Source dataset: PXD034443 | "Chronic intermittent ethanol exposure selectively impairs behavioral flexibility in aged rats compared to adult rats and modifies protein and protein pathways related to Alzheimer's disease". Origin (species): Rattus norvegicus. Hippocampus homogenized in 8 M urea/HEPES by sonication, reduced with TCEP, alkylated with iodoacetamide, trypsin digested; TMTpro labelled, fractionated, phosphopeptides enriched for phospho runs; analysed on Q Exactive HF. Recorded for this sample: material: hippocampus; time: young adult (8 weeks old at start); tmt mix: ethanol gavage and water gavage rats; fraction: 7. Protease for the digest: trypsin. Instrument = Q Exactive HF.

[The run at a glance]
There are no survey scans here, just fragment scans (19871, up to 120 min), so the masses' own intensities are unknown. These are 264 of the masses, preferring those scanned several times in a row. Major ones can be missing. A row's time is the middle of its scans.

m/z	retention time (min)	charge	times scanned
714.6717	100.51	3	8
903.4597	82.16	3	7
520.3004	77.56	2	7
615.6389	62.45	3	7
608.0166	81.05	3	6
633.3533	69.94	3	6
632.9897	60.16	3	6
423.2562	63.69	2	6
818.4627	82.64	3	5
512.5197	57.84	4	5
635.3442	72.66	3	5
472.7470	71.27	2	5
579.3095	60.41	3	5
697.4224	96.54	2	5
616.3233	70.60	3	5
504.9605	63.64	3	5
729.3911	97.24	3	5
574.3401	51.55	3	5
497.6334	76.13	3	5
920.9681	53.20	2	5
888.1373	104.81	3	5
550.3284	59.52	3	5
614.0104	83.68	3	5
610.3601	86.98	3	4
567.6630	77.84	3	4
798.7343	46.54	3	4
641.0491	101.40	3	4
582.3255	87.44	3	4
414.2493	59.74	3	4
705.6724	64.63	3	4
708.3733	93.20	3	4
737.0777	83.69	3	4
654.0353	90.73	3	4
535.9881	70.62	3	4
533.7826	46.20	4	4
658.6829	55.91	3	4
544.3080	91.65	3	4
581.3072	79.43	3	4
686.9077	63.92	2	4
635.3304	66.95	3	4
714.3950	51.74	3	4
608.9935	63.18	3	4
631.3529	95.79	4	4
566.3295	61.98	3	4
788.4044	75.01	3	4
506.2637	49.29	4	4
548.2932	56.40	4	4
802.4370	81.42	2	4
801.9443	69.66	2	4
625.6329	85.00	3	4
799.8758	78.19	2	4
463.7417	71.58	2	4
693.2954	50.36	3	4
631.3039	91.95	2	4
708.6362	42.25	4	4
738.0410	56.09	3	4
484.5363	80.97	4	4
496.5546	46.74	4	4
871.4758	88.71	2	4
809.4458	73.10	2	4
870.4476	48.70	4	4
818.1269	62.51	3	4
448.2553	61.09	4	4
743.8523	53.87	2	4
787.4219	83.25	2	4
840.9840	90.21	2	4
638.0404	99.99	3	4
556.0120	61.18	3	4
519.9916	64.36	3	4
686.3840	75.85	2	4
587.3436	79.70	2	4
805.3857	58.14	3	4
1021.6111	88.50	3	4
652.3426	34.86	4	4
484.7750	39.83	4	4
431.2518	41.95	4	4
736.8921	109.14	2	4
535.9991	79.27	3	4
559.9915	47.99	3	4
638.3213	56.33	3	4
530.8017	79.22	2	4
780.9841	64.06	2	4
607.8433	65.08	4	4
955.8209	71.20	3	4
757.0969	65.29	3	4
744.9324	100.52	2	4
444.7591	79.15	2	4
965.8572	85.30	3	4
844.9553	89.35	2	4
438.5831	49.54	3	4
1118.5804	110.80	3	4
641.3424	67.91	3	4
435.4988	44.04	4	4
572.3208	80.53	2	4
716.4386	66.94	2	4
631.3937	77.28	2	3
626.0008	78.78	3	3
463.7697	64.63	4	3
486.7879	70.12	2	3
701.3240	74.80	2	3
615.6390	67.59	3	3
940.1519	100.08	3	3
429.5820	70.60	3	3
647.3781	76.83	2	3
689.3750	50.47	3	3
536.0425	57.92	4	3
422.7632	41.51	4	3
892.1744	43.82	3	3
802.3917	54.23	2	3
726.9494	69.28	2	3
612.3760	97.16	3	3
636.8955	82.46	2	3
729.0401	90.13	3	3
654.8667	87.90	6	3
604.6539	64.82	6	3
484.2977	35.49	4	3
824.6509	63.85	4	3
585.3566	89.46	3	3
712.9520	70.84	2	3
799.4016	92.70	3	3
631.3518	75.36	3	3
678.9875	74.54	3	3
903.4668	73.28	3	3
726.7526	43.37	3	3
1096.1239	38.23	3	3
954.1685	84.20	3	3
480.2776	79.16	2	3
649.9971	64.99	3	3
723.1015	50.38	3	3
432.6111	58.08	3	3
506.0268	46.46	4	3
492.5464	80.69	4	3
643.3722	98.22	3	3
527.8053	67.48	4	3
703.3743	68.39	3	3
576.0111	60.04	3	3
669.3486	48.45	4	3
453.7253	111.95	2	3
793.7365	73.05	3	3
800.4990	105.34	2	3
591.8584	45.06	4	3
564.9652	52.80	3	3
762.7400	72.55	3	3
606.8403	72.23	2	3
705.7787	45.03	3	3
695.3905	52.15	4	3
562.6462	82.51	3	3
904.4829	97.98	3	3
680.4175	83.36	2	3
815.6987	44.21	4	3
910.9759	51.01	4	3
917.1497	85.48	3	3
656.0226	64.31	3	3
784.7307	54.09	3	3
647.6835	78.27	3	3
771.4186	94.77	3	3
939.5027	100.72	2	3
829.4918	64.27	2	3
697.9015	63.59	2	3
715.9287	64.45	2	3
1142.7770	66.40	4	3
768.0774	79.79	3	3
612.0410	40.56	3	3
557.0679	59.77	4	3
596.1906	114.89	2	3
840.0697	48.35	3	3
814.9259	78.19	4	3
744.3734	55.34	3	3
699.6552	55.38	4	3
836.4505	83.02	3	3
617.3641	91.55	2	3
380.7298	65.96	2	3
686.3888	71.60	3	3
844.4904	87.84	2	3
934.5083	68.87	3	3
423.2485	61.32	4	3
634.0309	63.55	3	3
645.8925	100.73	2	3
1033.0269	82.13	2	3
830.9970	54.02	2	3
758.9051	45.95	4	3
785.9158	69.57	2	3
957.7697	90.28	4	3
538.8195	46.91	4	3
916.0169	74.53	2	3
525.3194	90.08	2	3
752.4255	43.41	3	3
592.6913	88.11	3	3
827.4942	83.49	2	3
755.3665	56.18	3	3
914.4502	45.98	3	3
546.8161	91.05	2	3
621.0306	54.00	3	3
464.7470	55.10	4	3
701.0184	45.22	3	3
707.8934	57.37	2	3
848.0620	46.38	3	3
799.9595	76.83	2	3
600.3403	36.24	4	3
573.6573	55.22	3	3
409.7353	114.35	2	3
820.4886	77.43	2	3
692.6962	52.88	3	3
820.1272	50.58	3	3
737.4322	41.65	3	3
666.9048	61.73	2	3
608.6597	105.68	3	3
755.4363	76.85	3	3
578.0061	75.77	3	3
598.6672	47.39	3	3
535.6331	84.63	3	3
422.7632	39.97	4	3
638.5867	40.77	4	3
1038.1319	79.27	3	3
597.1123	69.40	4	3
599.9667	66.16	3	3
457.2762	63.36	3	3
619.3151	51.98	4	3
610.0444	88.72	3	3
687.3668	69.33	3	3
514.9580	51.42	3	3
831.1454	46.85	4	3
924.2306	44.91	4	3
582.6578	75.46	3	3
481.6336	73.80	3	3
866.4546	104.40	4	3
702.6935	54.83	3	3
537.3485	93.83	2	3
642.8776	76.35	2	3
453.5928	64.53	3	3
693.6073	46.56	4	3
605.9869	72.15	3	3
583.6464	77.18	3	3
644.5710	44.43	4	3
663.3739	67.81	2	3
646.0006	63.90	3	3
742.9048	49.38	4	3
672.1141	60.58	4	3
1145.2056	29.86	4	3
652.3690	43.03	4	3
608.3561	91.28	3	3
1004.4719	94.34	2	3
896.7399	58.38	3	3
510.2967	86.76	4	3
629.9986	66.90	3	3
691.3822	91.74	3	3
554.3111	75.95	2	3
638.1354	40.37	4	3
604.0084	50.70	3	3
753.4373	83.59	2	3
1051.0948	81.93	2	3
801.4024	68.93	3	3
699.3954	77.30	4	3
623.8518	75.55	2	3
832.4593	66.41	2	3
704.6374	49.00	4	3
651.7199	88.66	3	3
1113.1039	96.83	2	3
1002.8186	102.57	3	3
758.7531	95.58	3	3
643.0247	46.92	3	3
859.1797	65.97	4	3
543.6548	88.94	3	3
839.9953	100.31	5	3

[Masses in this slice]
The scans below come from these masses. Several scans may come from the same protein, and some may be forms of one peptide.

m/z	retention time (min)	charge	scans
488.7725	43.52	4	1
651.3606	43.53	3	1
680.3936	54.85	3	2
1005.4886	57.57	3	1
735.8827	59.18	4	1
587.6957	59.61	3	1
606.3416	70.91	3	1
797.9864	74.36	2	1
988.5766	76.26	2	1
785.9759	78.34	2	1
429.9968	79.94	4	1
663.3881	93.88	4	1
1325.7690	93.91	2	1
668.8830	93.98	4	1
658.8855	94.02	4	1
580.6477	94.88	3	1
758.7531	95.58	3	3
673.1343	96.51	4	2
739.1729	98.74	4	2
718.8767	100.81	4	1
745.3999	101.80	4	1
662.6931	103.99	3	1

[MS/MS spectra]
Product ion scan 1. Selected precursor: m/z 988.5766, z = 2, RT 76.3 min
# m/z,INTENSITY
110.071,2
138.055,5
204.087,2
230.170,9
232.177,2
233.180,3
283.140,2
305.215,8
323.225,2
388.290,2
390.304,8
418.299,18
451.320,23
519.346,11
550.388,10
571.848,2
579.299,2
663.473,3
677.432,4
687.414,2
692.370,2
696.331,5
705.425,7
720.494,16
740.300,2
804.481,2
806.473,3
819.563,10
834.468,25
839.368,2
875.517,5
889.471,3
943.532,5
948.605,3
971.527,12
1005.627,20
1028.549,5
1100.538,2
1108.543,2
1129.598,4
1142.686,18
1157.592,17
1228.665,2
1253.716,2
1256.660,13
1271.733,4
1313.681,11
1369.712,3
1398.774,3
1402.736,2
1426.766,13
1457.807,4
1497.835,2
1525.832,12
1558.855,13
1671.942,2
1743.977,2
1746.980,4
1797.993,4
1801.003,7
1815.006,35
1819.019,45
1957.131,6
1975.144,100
Potential peptides: {"[TMTpro]-ITWEHGEVGLVK[TMTpro]": "99%"}
Source protein: Semaphorin-4D (Sema4d, A0A8I6G5Q1)
Peak assignments: 451.320 y1 +K[TMTpro], 550.388 y2 +V, 663.473 y3 +L, 720.494 y4 +G, 819.563 y5 +V, 948.605 y6 +E, 1005.627 y7 +G, 1142.686 y8 +H, 571.848 y8^2, 1271.733 y9 +E, 1457.807 y10 +W, 1558.855 y11 +T, 418.299 b1 +[TMTpro]-I, 519.346 b2 +T, 705.425 b3 +W, 834.468 b4 +E, 971.527 b5 +H, 1028.549 b6 +G, 1157.592 b7 +E, 579.299 b7^2, 1256.660 b8 +V, 1313.681 b9 +G, 1426.766 b10 +L, 1525.832 b11 +V, 1253.716 y9-H2O, 687.414 b3-H2O, 390.304 a1, 677.432 a3, 806.473 a4, 943.532 a5, 1129.598 a7, 1228.665 a8, 1398.774 a10, 1497.835 a11, 110.071 imm. H, 305.215 cleaved tag

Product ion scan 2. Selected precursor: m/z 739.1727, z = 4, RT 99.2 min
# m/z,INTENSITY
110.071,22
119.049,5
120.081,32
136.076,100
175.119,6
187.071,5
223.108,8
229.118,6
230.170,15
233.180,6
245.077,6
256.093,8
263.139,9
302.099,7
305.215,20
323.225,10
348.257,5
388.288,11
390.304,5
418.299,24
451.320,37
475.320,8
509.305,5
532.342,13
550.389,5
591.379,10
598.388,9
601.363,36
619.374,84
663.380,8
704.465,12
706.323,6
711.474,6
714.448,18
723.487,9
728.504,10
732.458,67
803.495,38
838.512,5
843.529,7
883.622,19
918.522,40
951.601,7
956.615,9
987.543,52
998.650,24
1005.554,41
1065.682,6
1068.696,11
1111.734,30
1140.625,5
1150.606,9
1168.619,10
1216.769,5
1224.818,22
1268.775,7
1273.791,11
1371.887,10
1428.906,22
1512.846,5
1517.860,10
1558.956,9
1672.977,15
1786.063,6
Potential peptides: {"[TMTpro]-LGGSLADSYLDEGFLLDK[TMTpro]K[TMTpro]": "99%"}
Source protein: T-complex protein 1 subunit beta (Cct2, Q5XIM9)
Peak assignments: 451.320 y1 +K[TMTpro], 883.622 y2 +K[TMTpro], 998.650 y3 +D, 1111.734 y4 +L, 1224.818 y5 +L, 1371.887 y6 +F, 1428.906 y7 +G, 1672.977 y9 +DE, 1786.063 y10 +L, 418.299 b1 +[TMTpro]-L, 475.320 b2 +G, 532.342 b3 +G, 619.374 b4 +S, 732.458 b5 +L, 803.495 b6 +A, 918.522 b7 +D, 1005.554 b8 +S, 1168.619 b9 +Y, 601.363 b4-H2O, 714.448 b5-H2O, 987.543 b8-H2O, 1150.606 b9-H2O, 390.304 a1, 591.379 a4, 704.465 a5, 1140.625 a9, 187.071 int AD, 229.118 int LD, 245.077 int DE, 302.099 int DEG, 120.081 imm. F, 136.076 imm. Y, 305.215 cleaved tag

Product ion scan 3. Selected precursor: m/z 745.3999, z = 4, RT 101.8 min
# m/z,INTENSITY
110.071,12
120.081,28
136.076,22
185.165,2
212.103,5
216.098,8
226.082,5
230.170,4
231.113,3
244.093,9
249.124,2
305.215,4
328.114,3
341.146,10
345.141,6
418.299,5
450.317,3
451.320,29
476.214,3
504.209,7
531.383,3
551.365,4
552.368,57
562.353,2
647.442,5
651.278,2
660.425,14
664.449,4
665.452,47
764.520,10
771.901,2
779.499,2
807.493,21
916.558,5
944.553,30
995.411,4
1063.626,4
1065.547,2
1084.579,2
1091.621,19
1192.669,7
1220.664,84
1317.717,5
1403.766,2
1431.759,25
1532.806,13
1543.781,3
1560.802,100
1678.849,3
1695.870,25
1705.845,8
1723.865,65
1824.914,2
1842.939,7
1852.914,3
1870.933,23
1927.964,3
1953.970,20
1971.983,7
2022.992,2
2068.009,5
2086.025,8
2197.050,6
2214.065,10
Potential peptides: {"[TMTpro]-ILEFHFEPNEYFTNEVLTK[TMTpro]": "99%"}
Source protein: Nucleosome assembly protein 1-like 1 (Nap1l1, Q9Z2G8)
Peak assignments: 451.320 y1 +K[TMTpro], 552.368 y2 +T, 665.452 y3 +L, 764.520 y4 +V, 418.299 b1 +[TMTpro]-I, 531.383 b2 +L, 660.425 b3 +E, 807.493 b4 +F, 944.553 b5 +H, 1091.621 b6 +F, 1220.664 b7 +E, 1317.717 b8 +P, 1431.759 b9 +N, 1560.802 b10 +E, 1723.865 b11 +Y, 1870.933 b12 +F, 1971.983 b13 +T, 2086.025 b14 +N, 647.442 y3-H2O, 1543.781 b10-NH3, 771.901 b10-H2O^2, 1705.845 b11-H2O, 1852.914 b12-H2O, 1953.970 b13-H2O, 2068.009 b14-H2O, 2197.050 b15-H2O, 779.499 a4, 916.558 a5, 1063.626 a6, 1192.669 a7, 1403.766 a9, 1532.806 a10, 1695.870 a11, 1842.939 a12, 212.103 int PN, 216.098 int TN, 226.082 int NE-H2O, 231.113 int FT-H2O, 244.093 int NE, 249.124 int FT, 341.146 int EPN, 345.141 int TNE, 504.209 int PNEY, 651.278 int PNEYF, 110.071 imm. H, 120.081 imm. F, 136.076 imm. Y, 305.215 cleaved tag

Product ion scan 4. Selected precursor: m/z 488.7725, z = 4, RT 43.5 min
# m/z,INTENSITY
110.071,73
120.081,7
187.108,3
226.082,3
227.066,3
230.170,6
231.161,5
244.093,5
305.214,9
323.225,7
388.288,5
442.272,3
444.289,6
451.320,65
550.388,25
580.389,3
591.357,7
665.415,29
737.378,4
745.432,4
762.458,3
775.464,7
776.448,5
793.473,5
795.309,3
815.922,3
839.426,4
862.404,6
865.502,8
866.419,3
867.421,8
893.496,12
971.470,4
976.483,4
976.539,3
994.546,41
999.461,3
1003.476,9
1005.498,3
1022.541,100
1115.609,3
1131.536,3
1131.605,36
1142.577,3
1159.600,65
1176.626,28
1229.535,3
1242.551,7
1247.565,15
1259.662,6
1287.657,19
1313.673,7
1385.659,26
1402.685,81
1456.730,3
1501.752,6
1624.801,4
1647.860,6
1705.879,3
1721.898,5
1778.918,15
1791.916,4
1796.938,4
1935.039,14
Potential peptides: {"[TMTpro]-RFPGMEHQDVK[TMTpro]": "99%"}
Source protein: RAS protein activator like 1 (Rasal1, D3ZHY9)
Peak assignments: 451.320 y1 +K[TMTpro], 550.388 y2 +V, 665.415 y3 +D, 793.473 y4 +Q, 231.161 b1^2 +[TMTpro]-R, 762.458 b4 +FPG, 893.496 b5 +M, 1022.541 b6 +E, 1159.600 b7 +H, 1287.657 b8 +Q, 1402.685 b9 +D, 1501.752 b10 +V, 775.464 y4-H2O, 776.448 y4-NH3, 737.378 y10-H2O^2, 591.357 b2-NH3, 745.432 b4-NH3, 1142.577 b7-NH3, 1385.659 b9-NH3, 580.389 a2, 865.502 a5, 994.546 a6, 1131.605 a7, 1259.662 a8, 976.539 precursor^2, 244.093 int QD, 110.071 imm. H, 120.081 imm. F, 305.214 cleaved tag

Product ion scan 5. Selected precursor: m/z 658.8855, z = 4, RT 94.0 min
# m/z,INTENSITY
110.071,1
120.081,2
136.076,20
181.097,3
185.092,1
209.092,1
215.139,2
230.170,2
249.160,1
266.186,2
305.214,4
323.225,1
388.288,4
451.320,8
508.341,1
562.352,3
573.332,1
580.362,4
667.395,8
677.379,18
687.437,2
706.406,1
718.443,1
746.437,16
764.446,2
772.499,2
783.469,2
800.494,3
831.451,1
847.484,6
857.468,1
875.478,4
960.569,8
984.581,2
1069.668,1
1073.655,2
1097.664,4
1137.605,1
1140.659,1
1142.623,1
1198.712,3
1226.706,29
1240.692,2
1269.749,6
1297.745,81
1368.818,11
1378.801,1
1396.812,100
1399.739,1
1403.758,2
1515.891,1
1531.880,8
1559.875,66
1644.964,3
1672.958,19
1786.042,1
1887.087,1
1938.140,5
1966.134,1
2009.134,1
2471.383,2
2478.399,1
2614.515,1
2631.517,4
Potential peptides: {"[TMTpro]-REPLPSLEAVYLIT[Dehydrated]PSEK[TMTpro]": "80%", "[TMTpro]-REPLPSLEAVYLITPS[Dehydrated]EK[TMTpro]": "5%"}
These differ only in where the modification sits.
Source protein: Syntaxin-binding protein 1 (Stxbp1, P61765)
Peak assignments, assuming the first: 451.320 y1 +K[TMTpro], 580.362 y2 +E, 667.395 y3 +S, 764.446 y4 +P, 847.484 y5 +T[Dehydrated], 960.569 y6 +I, 1073.655 y7 +L, 800.494 b4, 984.581 b6 +PS, 1097.664 b7 +L, 1226.706 b8 +E, 1297.745 b9 +A, 1396.812 b10 +V, 1559.875 b11 +Y, 1672.958 b12 +L, 1786.042 b13 +I, 1966.134 b15 +T[Dehydrated]P, 562.352 y2-H2O, 746.437 y4-H2O, 573.332 b2-NH3, 783.469 b4-NH3, 1378.801 b10-H2O, 772.499 a4, 1069.668 a7, 1198.712 a8, 1269.749 a9, 1368.818 a10, 1531.880 a11, 1644.964 a12, 1938.140 a15, 181.097 int T[Dehydrated]P, 185.092 int PS, 136.076 imm. Y, 305.214 cleaved tag

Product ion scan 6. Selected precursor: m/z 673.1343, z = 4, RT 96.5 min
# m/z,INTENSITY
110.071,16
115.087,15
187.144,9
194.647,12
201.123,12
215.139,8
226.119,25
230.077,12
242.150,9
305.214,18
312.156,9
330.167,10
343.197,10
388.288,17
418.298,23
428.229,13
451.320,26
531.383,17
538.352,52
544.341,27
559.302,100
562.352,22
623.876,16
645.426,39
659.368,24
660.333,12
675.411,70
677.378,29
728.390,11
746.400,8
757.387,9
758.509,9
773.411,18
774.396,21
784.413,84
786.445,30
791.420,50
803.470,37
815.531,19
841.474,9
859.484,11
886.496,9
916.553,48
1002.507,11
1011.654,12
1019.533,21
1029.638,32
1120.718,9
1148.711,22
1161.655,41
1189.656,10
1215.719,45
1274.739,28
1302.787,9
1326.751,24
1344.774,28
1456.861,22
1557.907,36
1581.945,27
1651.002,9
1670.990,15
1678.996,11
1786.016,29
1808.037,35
Potential peptides: {"EK[TMTpro]DNIDITLQWLIQHSK[TMTpro]": "99%"}
Source protein: ADP-ribosylation factor-like protein 8B (Arl8b, Q66HA6)
Peak assignments: 451.320 y1 +K[TMTpro], 538.352 y2 +S, 675.411 y3 +H, 803.470 y4 +Q, 916.553 y5 +I, 1029.638 y6 +L, 1215.719 y7 +W, 1456.861 y9 +LQ, 1557.907 y10 +T, 1670.990 y11 +I, 1786.016 y12 +D, 562.352 b2 +EK[TMTpro], 677.378 b3 +D, 791.420 b4 +N, 1019.533 b6 +ID, 786.445 y4-NH3, 1326.751 y8-NH3, 544.341 b2-H2O, 659.368 b3-H2O, 773.411 b4-H2O, 774.396 b4-NH3, 886.496 b5-H2O, 1002.507 b6-NH3, 187.144 int IT-CO, 215.139 int IT, 230.077 int DN, 242.150 int LQ, 312.156 int DIT-H2O, 330.167 int DIT, 343.197 int TLQ, 428.229 int LQW, 110.071 imm. H, 305.214 cleaved tag

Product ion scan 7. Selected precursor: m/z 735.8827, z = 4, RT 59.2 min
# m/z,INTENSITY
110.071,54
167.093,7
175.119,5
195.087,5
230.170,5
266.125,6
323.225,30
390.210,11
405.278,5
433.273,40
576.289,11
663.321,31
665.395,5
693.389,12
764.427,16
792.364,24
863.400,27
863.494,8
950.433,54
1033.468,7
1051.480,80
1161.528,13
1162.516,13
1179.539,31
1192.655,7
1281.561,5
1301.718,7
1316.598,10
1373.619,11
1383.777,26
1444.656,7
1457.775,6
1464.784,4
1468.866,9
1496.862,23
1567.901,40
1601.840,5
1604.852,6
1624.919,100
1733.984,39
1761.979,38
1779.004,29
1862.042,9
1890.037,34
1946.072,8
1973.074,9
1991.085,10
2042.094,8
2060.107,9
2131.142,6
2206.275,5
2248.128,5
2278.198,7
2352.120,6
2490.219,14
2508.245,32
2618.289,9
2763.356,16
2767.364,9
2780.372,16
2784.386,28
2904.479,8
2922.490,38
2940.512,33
Potential peptides: none found

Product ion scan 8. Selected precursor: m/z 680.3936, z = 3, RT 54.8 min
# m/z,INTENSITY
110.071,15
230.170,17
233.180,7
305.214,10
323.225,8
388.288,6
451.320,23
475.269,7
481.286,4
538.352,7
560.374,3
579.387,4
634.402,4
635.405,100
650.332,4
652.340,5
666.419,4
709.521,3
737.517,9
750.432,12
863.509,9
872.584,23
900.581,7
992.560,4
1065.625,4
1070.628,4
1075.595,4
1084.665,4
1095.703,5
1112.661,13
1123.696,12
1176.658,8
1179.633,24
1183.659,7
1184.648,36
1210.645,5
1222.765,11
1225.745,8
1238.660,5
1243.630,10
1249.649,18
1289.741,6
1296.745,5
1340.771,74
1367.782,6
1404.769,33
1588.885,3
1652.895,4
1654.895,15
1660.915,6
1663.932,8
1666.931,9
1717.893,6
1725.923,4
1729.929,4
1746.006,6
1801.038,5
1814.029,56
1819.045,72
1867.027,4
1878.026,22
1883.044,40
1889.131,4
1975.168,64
Potential peptides: {"[TMTpro]-K[TMTpro]YM[Oxidation]ELDPSK[TMTpro]": "99%"}
Source protein: RAS protein activator like 1 (Rasal1, D3ZHY9)
Peak assignments: 451.320 y1 +K[TMTpro], 538.352 y2 +S, 635.405 y3 +P, 750.432 y4 +D, 863.509 y5 +L, 992.560 y6 +E, 737.517 b1 +[TMTpro]-K[TMTpro], 900.581 b2 +Y, 1176.658 b4 +M[Oxidation]E, 1289.741 b5 +L, 1404.769 b6 +D, 1075.595 y7-CH4SO, 1238.660 y8-CH4SO, 1112.661 b4-CH4SO, 1225.745 b5-CH4SO, 1340.771 b6-CH4SO, 709.521 a1, 872.584 a2, 305.214 cleaved tag

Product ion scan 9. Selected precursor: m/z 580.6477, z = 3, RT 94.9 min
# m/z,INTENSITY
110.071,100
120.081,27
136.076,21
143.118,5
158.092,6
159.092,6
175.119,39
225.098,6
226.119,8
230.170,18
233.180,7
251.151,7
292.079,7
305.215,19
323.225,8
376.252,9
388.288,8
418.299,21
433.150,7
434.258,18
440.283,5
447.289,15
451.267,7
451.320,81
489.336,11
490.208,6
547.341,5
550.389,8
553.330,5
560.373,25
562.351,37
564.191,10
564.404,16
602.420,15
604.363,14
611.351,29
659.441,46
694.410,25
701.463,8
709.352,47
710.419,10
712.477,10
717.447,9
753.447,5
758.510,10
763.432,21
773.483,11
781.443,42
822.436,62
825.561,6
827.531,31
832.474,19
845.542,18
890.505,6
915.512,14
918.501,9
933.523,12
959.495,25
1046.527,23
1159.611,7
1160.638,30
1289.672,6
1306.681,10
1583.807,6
Potential peptides: {"[TMTpro]-EFLSHLEEYLR": "99%"}
Source protein: Activity-regulated cytoskeleton-associated protein (Arc, Q63053)
Peak assignments: 175.119 y1 +R, 451.267 y3 +YL, 709.352 y5 +EE, 822.436 y6 +L, 959.495 y7 +H, 1046.527 y8 +S, 1159.611 y9 +L, 1306.681 y10 +F, 434.258 b1 +[TMTpro]-E, 694.410 b3 +FL, 781.443 b4 +S, 918.501 b5 +H, 1160.638 b7 +LE, 1289.672 b8 +E, 158.092 y1-NH3, 763.432 b4-H2O, 553.330 a2, 753.447 a4, 890.505 a5, 225.098 int SH, 251.151 int HL, 110.071 imm. H, 120.081 imm. F, 136.076 imm. Y, 305.215 cleaved tag

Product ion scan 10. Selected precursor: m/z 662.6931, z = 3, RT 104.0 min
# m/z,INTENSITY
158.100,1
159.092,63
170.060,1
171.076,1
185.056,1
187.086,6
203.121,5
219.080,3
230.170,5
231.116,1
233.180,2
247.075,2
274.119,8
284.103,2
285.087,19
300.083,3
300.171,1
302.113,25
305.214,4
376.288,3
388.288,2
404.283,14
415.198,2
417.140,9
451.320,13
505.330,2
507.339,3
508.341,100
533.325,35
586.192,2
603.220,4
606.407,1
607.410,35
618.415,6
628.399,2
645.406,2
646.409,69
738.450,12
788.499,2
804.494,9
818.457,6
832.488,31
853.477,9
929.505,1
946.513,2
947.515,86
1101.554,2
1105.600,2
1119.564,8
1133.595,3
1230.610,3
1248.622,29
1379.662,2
Potential peptides: {"[TMTpro]-VELWDWDMVGK[TMTpro]": "99%"}
Source protein: RAS protein activator like 1 (Rasal1, D3ZHY9)
Peak assignments: 451.320 y1 +K[TMTpro], 508.341 y2 +G, 607.410 y3 +V, 738.450 y4 +M, 853.477 y5 +D, 404.283 b1 +[TMTpro]-V, 533.325 b2 +E, 646.409 b3 +L, 832.488 b4 +W, 947.515 b5 +D, 1133.595 b6 +W, 1248.622 b7 +D, 1379.662 b8 +M, 628.399 b3-H2O, 929.505 b5-H2O, 1230.610 b7-H2O, 376.288 a1, 505.330 a2, 618.415 a3, 804.494 a4, 1105.600 a6, 203.121 int MV-CO, 219.080 int DM-CO, 231.116 int MV, 247.075 int DM, 274.119 int WD-CO, 300.171 int LW, 302.113 int WD, 415.198 int LWD, 417.140 int DWD, 603.220 int WDWD, 159.092 imm. W, 305.214 cleaved tag

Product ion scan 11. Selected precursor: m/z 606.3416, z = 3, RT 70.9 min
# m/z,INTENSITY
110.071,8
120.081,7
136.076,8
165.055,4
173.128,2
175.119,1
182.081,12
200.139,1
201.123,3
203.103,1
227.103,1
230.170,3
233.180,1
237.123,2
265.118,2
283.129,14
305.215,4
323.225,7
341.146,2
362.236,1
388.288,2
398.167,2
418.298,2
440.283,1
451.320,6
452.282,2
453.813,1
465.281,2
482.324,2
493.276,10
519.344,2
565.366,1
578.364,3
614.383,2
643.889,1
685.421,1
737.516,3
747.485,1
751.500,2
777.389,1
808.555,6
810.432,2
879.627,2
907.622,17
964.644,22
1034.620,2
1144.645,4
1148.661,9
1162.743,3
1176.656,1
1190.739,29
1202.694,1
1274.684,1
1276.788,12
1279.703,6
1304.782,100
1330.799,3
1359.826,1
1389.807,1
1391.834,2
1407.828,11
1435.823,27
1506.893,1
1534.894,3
Potential peptides: {"[TMTpro]-K[TMTpro]AVGPENMVTY": "99%"}
Source protein: OX-2 membrane glycoprotein (Cd200, P04218)
Peak assignments: 182.081 y1 +Y, 283.129 y2 +T, 737.516 b1 +[TMTpro]-K[TMTpro], 808.555 b2 +A, 907.622 b3 +V, 964.644 b4 +G, 1190.739 b6 +PE, 1304.782 b7 +N, 1435.823 b8 +M, 1534.894 b9 +V, 265.118 y2-H2O, 643.889 b7-H2O^2, 879.627 a3, 1162.743 a6, 1276.788 a7, 1407.828 a8, 1506.893 a9, 173.128 int VT-CO, 201.123 int VT, 227.103 int PE, 341.146 int PEN, 398.167 int GPEN, 136.076 imm. Y, 305.215 cleaved tag

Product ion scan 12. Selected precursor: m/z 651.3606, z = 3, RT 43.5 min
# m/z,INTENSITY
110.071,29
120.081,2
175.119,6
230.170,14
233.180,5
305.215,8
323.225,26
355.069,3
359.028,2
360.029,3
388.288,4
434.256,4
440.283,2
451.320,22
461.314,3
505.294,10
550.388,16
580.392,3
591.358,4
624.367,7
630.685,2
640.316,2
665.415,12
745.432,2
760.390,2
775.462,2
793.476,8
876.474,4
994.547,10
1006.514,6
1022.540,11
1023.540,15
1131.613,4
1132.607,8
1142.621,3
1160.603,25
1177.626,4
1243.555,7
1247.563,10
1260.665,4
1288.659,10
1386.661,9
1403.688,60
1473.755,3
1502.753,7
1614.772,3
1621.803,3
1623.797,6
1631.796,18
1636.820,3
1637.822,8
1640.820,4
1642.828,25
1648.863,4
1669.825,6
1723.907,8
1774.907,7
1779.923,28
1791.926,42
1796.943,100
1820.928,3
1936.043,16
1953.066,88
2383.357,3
Same neutral mass as scan 4, at another charge and at about the same time. The peaks in common include scan 4's b6, y1, y2, y3 and y4.
Potential peptides: {"[TMTpro]-RFPGMEHQDVK[TMTpro]": "99%"}
Source protein: RAS protein activator like 1 (Rasal1, D3ZHY9)
Peak assignments: 451.320 y1 +K[TMTpro], 550.388 y2 +V, 665.415 y3 +D, 793.476 y4 +Q, 461.314 b1 +[TMTpro]-R, 1022.540 b6, 775.462 y4-H2O, 1473.755 y10-H2O, 591.358 b2-NH3, 745.432 b4-NH3, 876.474 b5-NH3, 580.392 a2, 994.547 a6, 110.071 imm. H, 120.081 imm. F, 305.215 cleaved tag

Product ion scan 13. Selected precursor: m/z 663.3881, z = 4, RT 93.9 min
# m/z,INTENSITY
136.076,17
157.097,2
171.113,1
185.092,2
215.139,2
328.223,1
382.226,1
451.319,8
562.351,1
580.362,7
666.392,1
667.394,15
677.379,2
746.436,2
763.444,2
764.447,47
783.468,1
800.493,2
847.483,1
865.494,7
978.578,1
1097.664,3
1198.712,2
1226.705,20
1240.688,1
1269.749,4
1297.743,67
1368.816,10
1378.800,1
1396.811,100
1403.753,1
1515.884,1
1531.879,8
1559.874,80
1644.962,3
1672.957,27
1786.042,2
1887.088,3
Potential peptides: {"[TMTpro]-REPLPSLEAVYLITPSEK[TMTpro]": "99%"}
Source protein: Syntaxin-binding protein 1 (Stxbp1, P61765)
Peak assignments: 451.319 y1 +K[TMTpro], 580.362 y2 +E, 667.394 y3 +S, 764.447 y4 +P, 865.494 y5 +T, 978.578 y6 +I, 800.493 b4, 1097.664 b7 +PSL, 1226.705 b8 +E, 1297.743 b9 +A, 1396.811 b10 +V, 1559.874 b11 +Y, 1672.957 b12 +L, 1786.042 b13 +I, 1887.088 b14 +T, 562.351 y2-H2O, 746.436 y4-H2O, 847.483 y5-H2O, 783.468 b4-NH3, 1378.800 b10-H2O, 1198.712 a8, 1269.749 a9, 1368.816 a10, 1531.879 a11, 1644.962 a12, 157.097 int PS-CO, 171.113 int AV, 185.092 int PS, 215.139 int IT, 328.223 int LIT, 136.076 imm. Y

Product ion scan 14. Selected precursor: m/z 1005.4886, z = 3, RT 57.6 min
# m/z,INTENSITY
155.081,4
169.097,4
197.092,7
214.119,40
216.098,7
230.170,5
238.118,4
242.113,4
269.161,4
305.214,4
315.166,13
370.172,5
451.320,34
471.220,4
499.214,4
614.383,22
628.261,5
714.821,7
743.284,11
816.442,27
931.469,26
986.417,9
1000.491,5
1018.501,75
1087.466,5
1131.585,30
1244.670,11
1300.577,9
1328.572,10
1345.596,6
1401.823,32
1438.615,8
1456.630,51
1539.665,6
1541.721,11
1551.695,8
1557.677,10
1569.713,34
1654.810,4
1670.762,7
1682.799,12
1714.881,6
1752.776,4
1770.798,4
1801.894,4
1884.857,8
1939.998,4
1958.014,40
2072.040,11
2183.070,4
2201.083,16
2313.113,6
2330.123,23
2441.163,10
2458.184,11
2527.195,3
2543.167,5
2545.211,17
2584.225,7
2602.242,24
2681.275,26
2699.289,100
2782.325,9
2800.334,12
Potential peptides: {"VNTPGSQEEDSRPSSAQLLSDDSYK[TMTpro]": "90%"}
Source protein: Ankyrin 3 (Ank3, A0ABK0M8U1)
Peak assignments: 451.320 y1 +K[TMTpro], 614.383 y2 +Y, 816.442 y4 +DS, 931.469 y5 +D, 1018.501 y6 +S, 1131.585 y7 +L, 1244.670 y8 +L, 1714.881 y13, 1958.014 y15 +SR, 214.119 b2 +VN, 315.166 b3 +T, 1300.577 b12, 1770.798 b17, 1000.491 y6-H2O, 1939.998 y15-H2O, 2313.113 y18-H2O, 2441.163 y19-H2O, 197.092 b2-NH3, 1752.776 b17-H2O, 242.113 int PGS, 370.172 int NTPG, 471.220 int PSSAQ, 499.214 int PGSQE, 628.261 int PGSQEE, 305.214 cleaved tag

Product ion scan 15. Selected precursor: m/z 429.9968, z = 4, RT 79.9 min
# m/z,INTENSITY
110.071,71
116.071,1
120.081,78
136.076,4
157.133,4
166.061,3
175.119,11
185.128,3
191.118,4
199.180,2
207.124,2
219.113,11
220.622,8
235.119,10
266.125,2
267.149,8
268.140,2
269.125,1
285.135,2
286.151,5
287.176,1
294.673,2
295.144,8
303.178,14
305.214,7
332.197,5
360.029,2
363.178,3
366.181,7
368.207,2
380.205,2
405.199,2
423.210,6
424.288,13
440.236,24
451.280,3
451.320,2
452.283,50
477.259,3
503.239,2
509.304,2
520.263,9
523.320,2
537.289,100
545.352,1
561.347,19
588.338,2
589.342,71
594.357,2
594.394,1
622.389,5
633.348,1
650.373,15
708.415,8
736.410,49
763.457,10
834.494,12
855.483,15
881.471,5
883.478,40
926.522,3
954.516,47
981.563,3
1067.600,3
Potential peptides: {"[TMTpro]-FHFFALLPHQR": "99%"}
Source protein: Protein arginine methyltransferase NDUFAF7, mitochondrial (Ndufaf7, Q5XI79)
Peak assignments: 175.119 y1 +R, 303.178 y2 +Q, 440.236 y3 +H, 220.622 y3^2, 537.289 y4 +P, 650.373 y5 +L, 763.457 y6 +L, 834.494 y7 +A, 981.563 y8 +F, 633.348 y10^2 +HF, 452.283 b1 +[TMTpro]-F, 589.342 b2 +H, 736.410 b3 +F, 883.478 b4 +F, 954.516 b5 +A, 1067.600 b6 +L, 286.151 y2-NH3, 423.210 y3-NH3, 520.263 y4-NH3, 424.288 a1, 561.347 a2, 708.415 a3, 855.483 a4, 926.522 a5, 157.133 int AL-CO, 185.128 int AL, 191.118 int FA-CO, 207.124 int PH-CO, 219.113 int FA, 235.119 int PH, 266.125 int HQ, 267.149 int FF-CO, 285.135 int HF, 295.144 int FF, 332.197 int FAL, 363.178 int PHQ, 366.181 int FFA, 503.239 int HFFA, 110.071 imm. H, 120.081 imm. F, 305.214 cleaved tag

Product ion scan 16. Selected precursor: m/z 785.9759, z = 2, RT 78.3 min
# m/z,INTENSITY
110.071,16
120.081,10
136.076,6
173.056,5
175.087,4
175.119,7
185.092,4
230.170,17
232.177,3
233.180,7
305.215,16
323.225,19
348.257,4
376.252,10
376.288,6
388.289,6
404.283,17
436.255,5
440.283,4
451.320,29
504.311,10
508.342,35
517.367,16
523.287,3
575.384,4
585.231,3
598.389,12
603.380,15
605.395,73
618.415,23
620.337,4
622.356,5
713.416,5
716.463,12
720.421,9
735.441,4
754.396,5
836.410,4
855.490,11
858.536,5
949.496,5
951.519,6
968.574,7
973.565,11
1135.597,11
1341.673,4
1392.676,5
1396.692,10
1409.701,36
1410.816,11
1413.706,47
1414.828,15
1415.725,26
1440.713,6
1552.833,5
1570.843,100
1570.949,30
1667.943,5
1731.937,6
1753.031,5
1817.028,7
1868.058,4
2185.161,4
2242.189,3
Potential peptides: {"[TMTpro]-AQVIAADFK[TMTpro]": "99%"}
Source protein: Similar to GPI7 (Predicted) (Pigg, A6KPG3)
Peak assignments: 451.320 y1 +K[TMTpro], 598.389 y2 +F, 713.416 y3 +D, 855.490 y5 +AA, 968.574 y6 +I, 376.252 b1 +[TMTpro]-A, 504.311 b2 +Q, 603.380 b3 +V, 716.463 b4 +I, 858.536 b6 +AA, 973.565 b7 +D, 348.257 a1, 575.384 a3, 1570.949 precursor, 120.081 imm. F, 305.215 cleaved tag

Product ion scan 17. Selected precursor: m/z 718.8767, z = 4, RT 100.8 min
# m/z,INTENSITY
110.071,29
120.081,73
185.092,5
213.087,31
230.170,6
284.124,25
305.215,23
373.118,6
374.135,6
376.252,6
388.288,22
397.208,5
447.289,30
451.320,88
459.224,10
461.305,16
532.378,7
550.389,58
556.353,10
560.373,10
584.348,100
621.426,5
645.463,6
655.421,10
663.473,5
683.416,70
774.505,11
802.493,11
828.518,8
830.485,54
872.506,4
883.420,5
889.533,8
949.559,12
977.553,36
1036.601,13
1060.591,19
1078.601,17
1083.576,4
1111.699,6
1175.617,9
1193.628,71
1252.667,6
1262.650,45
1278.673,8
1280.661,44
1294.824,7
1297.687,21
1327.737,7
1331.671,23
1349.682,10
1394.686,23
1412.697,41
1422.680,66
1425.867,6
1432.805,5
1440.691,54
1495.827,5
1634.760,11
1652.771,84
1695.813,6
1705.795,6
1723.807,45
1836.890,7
Potential peptides: {"[TMTpro]-AAHVFFTDSC[Carbamidomethyl]PDALFN[Ammonia-loss]ELVK[TMTpro]": "75%"}
Source protein: Syntaxin-binding protein 1 (Stxbp1, P61765), if the peptide is right
Peak assignments: 451.320 y1 +K[TMTpro], 550.389 y2 +V, 663.473 y3 +L, 889.533 y5 +N[Ammonia-loss]E, 1036.601 y6 +F, 1432.805 y10, 376.252 b1 +[TMTpro]-A, 447.289 b2 +A, 584.348 b3 +H, 683.416 b4 +V, 830.485 b5 +F, 977.553 b6 +F, 1078.601 b7 +T, 1193.628 b8 +D, 1280.661 b9 +S, 1440.691 b10 +C[Carbamidomethyl], 1652.771 b12 +PD, 1723.807 b13 +A, 1836.890 b14 +L, 532.378 y2-H2O, 645.463 y3-H2O, 774.505 y4-H2O, 872.506 y5-NH3, 1060.591 b7-H2O, 1175.617 b8-H2O, 1262.650 b9-H2O, 1422.680 b10-H2O, 1634.760 b12-H2O, 1705.795 b13-H2O, 556.353 a3, 655.421 a4, 802.493 a5, 949.559 a6, 1252.667 a9, 1412.697 a10, 1695.813 a13, 185.092 int PD-CO, 213.087 int PD, 284.124 int PDA, 373.118 int C[Carbamidomethyl]PD, 374.135 int FN[Ammonia-loss]E, 397.208 int PDAL, 110.071 imm. H, 120.081 imm. F, 305.215 cleaved tag

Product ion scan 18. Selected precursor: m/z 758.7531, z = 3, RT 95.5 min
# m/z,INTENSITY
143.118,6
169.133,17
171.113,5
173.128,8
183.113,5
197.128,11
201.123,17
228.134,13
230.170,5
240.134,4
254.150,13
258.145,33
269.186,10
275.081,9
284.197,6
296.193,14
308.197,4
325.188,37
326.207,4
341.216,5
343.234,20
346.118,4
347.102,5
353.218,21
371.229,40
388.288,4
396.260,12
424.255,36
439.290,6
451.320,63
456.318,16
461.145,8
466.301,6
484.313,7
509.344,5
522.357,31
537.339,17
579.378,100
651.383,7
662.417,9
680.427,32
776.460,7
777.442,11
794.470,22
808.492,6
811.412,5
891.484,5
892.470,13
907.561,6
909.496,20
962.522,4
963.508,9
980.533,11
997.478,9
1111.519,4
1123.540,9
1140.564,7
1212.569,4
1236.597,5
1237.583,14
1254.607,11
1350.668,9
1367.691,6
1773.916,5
Potential peptides: {"ISLGLPVGAVINC[Carbamidomethyl]ADNTGAK[TMTpro]": "99%"}
Source protein: Large ribosomal subunit protein uL14 (Rpl23, P62832)
Peak assignments: 451.320 y1 +K[TMTpro], 522.357 y2 +A, 579.378 y3 +G, 794.470 y5 +NT, 909.496 y6 +D, 980.533 y7 +A, 1140.564 y8 +C[Carbamidomethyl], 1254.607 y9 +N, 1367.691 y10 +I, 201.123 b2 +IS, 371.229 b4 +LG, 484.313 b5 +L, 808.492 b9, 907.561 b10 +V, 776.460 y5-H2O, 777.442 y5-NH3, 891.484 y6-H2O, 892.470 y6-NH3, 962.522 y7-H2O, 963.508 y7-NH3, 1123.540 y8-NH3, 1236.597 y9-H2O, 1237.583 y9-NH3, 1350.668 y10-NH3, 1773.916 y15-NH3, 183.113 b2-H2O, 353.218 b4-H2O, 466.301 b5-H2O, 662.417 b7-H2O, 173.128 a2, 343.234 a4, 456.318 a5, 143.118 int LG-CO, 169.133 int PV-CO, 171.113 int LG, 197.128 int PV, 228.134 int IN, 240.134 int SLG-H2O, 254.150 int PVG, 258.145 int SLG, 275.081 int NC[Carbamidomethyl], 284.197 int LGL, 325.188 int PVGA, 341.216 int GAVI, 346.118 int NC[Carbamidomethyl]A, 347.102 int C[Carbamidomethyl]AD, 424.255 int PVGAV, 461.145 int NC[Carbamidomethyl]AD, 537.339 int PVGAVI

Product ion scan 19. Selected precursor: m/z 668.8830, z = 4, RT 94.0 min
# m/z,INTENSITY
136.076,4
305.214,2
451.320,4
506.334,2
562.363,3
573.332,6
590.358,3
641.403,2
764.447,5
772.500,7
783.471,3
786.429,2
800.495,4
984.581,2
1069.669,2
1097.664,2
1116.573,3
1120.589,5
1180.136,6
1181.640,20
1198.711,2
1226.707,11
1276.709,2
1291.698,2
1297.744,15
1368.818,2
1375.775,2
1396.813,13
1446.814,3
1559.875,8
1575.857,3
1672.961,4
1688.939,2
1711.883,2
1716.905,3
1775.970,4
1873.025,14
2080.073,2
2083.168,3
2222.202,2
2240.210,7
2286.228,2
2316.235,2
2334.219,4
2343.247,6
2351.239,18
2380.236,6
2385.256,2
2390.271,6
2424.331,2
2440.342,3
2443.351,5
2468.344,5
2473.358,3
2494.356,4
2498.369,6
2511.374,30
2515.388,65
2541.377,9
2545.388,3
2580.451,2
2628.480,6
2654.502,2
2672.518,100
Relative to scan 13, the neutral mass is about 21.98 Da heavier. Shared peaks include that scan's b4, b7, b8, b9, b10, b11, b12 and y1. Shifted by that mass: that scan's y4 to 786.429.
Potential peptides: {"[TMTpro]-REPLPSLEAVYLITPSEK[TMTpro] plus a sodium ion in place of a proton (+21.982 Da), site not determined": "90%"}
Source protein: Syntaxin-binding protein 1 (Stxbp1, P61765)
Peak assignments: 451.320 y1 +K[TMTpro], 786.429 y4 +PSE[Cation:Na], 1276.709 y8, 1375.775 y9 +V, 1446.814 y10 +A, 1575.857 y11 +E, 1688.939 y12 +L, 1775.970 y13 +S, 1873.025 y14 +P, 2083.168 y16 +PL, 590.358 b2 +[TMTpro]-RE, 800.495 b4 +PL, 984.581 b6 +PS, 1097.664 b7 +L, 1226.707 b8 +E, 1297.744 b9 +A, 1396.813 b10 +V, 1559.875 b11 +Y, 1672.961 b12 +L, 2222.202 b17, 573.332 b2-NH3, 783.471 b4-NH3, 562.363 a2, 772.500 a4, 1069.669 a7, 1198.711 a8, 1368.818 a10, 2672.518 precursor, 136.076 imm. Y, 305.214 cleaved tag

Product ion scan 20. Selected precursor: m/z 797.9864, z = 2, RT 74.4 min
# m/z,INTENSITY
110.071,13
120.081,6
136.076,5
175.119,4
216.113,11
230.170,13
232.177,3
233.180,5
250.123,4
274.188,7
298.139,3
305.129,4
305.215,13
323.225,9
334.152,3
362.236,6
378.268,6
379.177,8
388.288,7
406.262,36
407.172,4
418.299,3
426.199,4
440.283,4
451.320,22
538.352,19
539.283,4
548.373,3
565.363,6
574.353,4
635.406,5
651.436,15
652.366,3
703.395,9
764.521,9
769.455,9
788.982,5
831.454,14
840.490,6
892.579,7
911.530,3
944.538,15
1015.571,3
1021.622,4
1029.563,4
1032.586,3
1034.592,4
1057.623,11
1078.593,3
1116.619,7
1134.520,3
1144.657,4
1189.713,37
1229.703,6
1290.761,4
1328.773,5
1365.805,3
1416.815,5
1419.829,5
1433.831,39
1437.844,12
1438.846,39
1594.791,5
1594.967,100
Potential peptides: {"[TMTpro]-TPAEQLLSK[TMTpro]": "99%"}
Source protein: Pre-mRNA processing factor 40 homolog A (Prpf40a, A0A8I5ZVY5)
Peak assignments: 451.320 y1 +K[TMTpro], 538.352 y2 +S, 651.436 y3 +L, 764.521 y4 +L, 892.579 y5 +Q, 1021.622 y6 +E, 1189.713 y8 +PA, 406.262 b1 +[TMTpro]-T, 574.353 b3 +PA, 703.395 b4 +E, 831.454 b5 +Q, 944.538 b6 +L, 1057.623 b7 +L, 1144.657 b8 +S, 378.268 a1, 788.982 precursor-H2O^2, 1594.967 precursor, 298.139 int PAE, 426.199 int PAEQ, 539.283 int PAEQL, 652.366 int PAEQLL, 305.215 cleaved tag

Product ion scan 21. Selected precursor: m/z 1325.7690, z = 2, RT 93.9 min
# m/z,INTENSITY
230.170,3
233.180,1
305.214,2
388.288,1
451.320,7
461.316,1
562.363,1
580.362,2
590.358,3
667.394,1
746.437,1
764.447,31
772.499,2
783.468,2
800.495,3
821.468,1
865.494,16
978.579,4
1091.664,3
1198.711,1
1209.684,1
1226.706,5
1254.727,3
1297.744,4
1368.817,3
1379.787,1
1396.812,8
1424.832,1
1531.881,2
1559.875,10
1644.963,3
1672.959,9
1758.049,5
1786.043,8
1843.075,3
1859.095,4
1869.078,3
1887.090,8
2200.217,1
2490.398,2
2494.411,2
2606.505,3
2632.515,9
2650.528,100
Same neutral mass as scan 13, in a different charge state and at about the same time. Recurring here: scan 13's b13, b14, y1, y2, y3, y4, y5 and y6.
Potential peptides: {"[TMTpro]-REPLPSLEAVYLITPSEK[TMTpro]": "99%"}
Source protein: Syntaxin-binding protein 1 (Stxbp1, P61765)
Peak assignments: 451.320 y1 +K[TMTpro], 580.362 y2 +E, 667.394 y3 +S, 764.447 y4 +P, 865.494 y5 +T, 978.579 y6 +I, 1091.664 y7 +L, 1254.727 y8 +Y, 1424.832 y10 +AV, 461.316 b1 +[TMTpro]-R, 590.358 b2 +E, 800.495 b4 +PL, 1226.706 b8, 1297.744 b9 +A, 1396.812 b10 +V, 1559.875 b11 +Y, 1672.959 b12 +L, 1786.043 b13 +I, 1887.090 b14 +T, 2200.217 b17 +PSE, 746.437 y4-H2O, 783.468 b4-NH3, 1209.684 b8-NH3, 1379.787 b10-NH3, 1869.078 b14-H2O, 562.363 a2, 772.499 a4, 1198.711 a8, 1368.817 a10, 1531.881 a11, 1644.963 a12, 1758.049 a13, 1859.095 a14, 2650.528 precursor, 305.214 cleaved tag

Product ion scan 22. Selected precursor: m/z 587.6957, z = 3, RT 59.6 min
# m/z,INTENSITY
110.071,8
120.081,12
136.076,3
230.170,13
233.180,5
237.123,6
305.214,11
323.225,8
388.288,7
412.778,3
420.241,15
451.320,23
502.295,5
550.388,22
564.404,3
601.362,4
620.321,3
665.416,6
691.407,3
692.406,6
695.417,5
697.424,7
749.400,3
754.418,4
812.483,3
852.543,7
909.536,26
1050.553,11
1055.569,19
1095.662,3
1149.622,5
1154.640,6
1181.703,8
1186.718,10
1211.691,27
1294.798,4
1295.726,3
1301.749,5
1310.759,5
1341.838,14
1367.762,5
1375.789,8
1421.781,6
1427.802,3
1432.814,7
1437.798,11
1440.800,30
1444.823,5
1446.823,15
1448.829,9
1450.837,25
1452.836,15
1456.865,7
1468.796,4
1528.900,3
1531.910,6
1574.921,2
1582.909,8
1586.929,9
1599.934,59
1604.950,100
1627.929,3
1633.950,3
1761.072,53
Potential peptides: {"[TMTpro]-DK[TMTpro]PFDVK[TMTpro]": "99%"}
Source protein: Semaphorin-4D (Sema4d, A0A8I6G5Q1)
Peak assignments: 451.320 y1 +K[TMTpro], 550.388 y2 +V, 665.416 y3 +D, 812.483 y4 +F, 909.536 y5 +P, 1341.838 y6 +K[TMTpro], 420.241 b1 +[TMTpro]-D, 852.543 b2 +K[TMTpro], 1211.691 b5 +PFD, 1310.759 b6 +V, 1761.072 precursor, 120.081 imm. F, 305.214 cleaved tag

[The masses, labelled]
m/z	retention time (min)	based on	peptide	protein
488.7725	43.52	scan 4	[TMTpro]-RFPGMEHQDVK[TMTpro]	Rasal1
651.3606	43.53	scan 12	[TMTpro]-RFPGMEHQDVK[TMTpro]	Rasal1
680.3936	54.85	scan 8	[TMTpro]-K[TMTpro]YM[Oxidation]ELDPSK[TMTpro]	Rasal1
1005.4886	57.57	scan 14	VNTPGSQEEDSRPSSAQLLSDDSYK[TMTpro]	Ank3
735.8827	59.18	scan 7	unlabelled	-
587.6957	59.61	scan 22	[TMTpro]-DK[TMTpro]PFDVK[TMTpro]	Sema4d
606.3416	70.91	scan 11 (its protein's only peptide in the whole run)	[TMTpro]-K[TMTpro]AVGPENMVTY	Cd200 (rests on one peptide)
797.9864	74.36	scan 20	[TMTpro]-TPAEQLLSK[TMTpro]	Prpf40a
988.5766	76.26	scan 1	[TMTpro]-ITWEHGEVGLVK[TMTpro]	Sema4d
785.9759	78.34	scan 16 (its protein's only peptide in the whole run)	[TMTpro]-AQVIAADFK[TMTpro]	Pigg (rests on one peptide)
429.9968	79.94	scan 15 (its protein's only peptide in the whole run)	[TMTpro]-FHFFALLPHQR	Ndufaf7 (rests on one peptide)
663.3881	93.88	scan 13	[TMTpro]-REPLPSLEAVYLITPSEK[TMTpro]	Stxbp1
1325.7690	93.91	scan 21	[TMTpro]-REPLPSLEAVYLITPSEK[TMTpro]	Stxbp1
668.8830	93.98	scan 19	[TMTpro]-REPLPSLEAVYLITPSEK[TMTpro] with a sodium ion in place of a proton (+21.982 Da); the site is not settled	Stxbp1
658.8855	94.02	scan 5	[TMTpro]-REPLPSLEAVYLIT[Dehydrated]PSEK[TMTpro] (site uncertain)	Stxbp1
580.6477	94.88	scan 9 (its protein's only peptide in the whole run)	[TMTpro]-EFLSHLEEYLR	Arc (rests on one peptide)
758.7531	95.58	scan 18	ISLGLPVGAVINC[Carbamidomethyl]ADNTGAK[TMTpro]	Rpl23
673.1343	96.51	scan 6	EK[TMTpro]DNIDITLQWLIQHSK[TMTpro]	Arl8b
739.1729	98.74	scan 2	[TMTpro]-LGGSLADSYLDEGFLLDK[TMTpro]K[TMTpro]	Cct2
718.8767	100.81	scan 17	[TMTpro]-AAHVFFTDSC[Carbamidomethyl]PDALFN[Ammonia-loss]ELVK[TMTpro] (uncertain)	Stxbp1, if the peptide is right
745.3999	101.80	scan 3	[TMTpro]-ILEFHFEPNEYFTNEVLTK[TMTpro]	Nap1l1
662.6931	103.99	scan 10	[TMTpro]-VELWDWDMVGK[TMTpro]	Rasal1

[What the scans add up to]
- Scans 1 and 22: 2 peptides of Semaphorin-4D (Sema4d, A0A8I6G5Q1). These scans cover residues 30-41 and 843-849 of its 862 residues.
- Scans 4, 8, 10 and 12: 3 peptides of RAS protein activator like 1 (Rasal1, D3ZHY9). These scans cover residues 198-208, 378-386 and 450-460 of its 801 residues.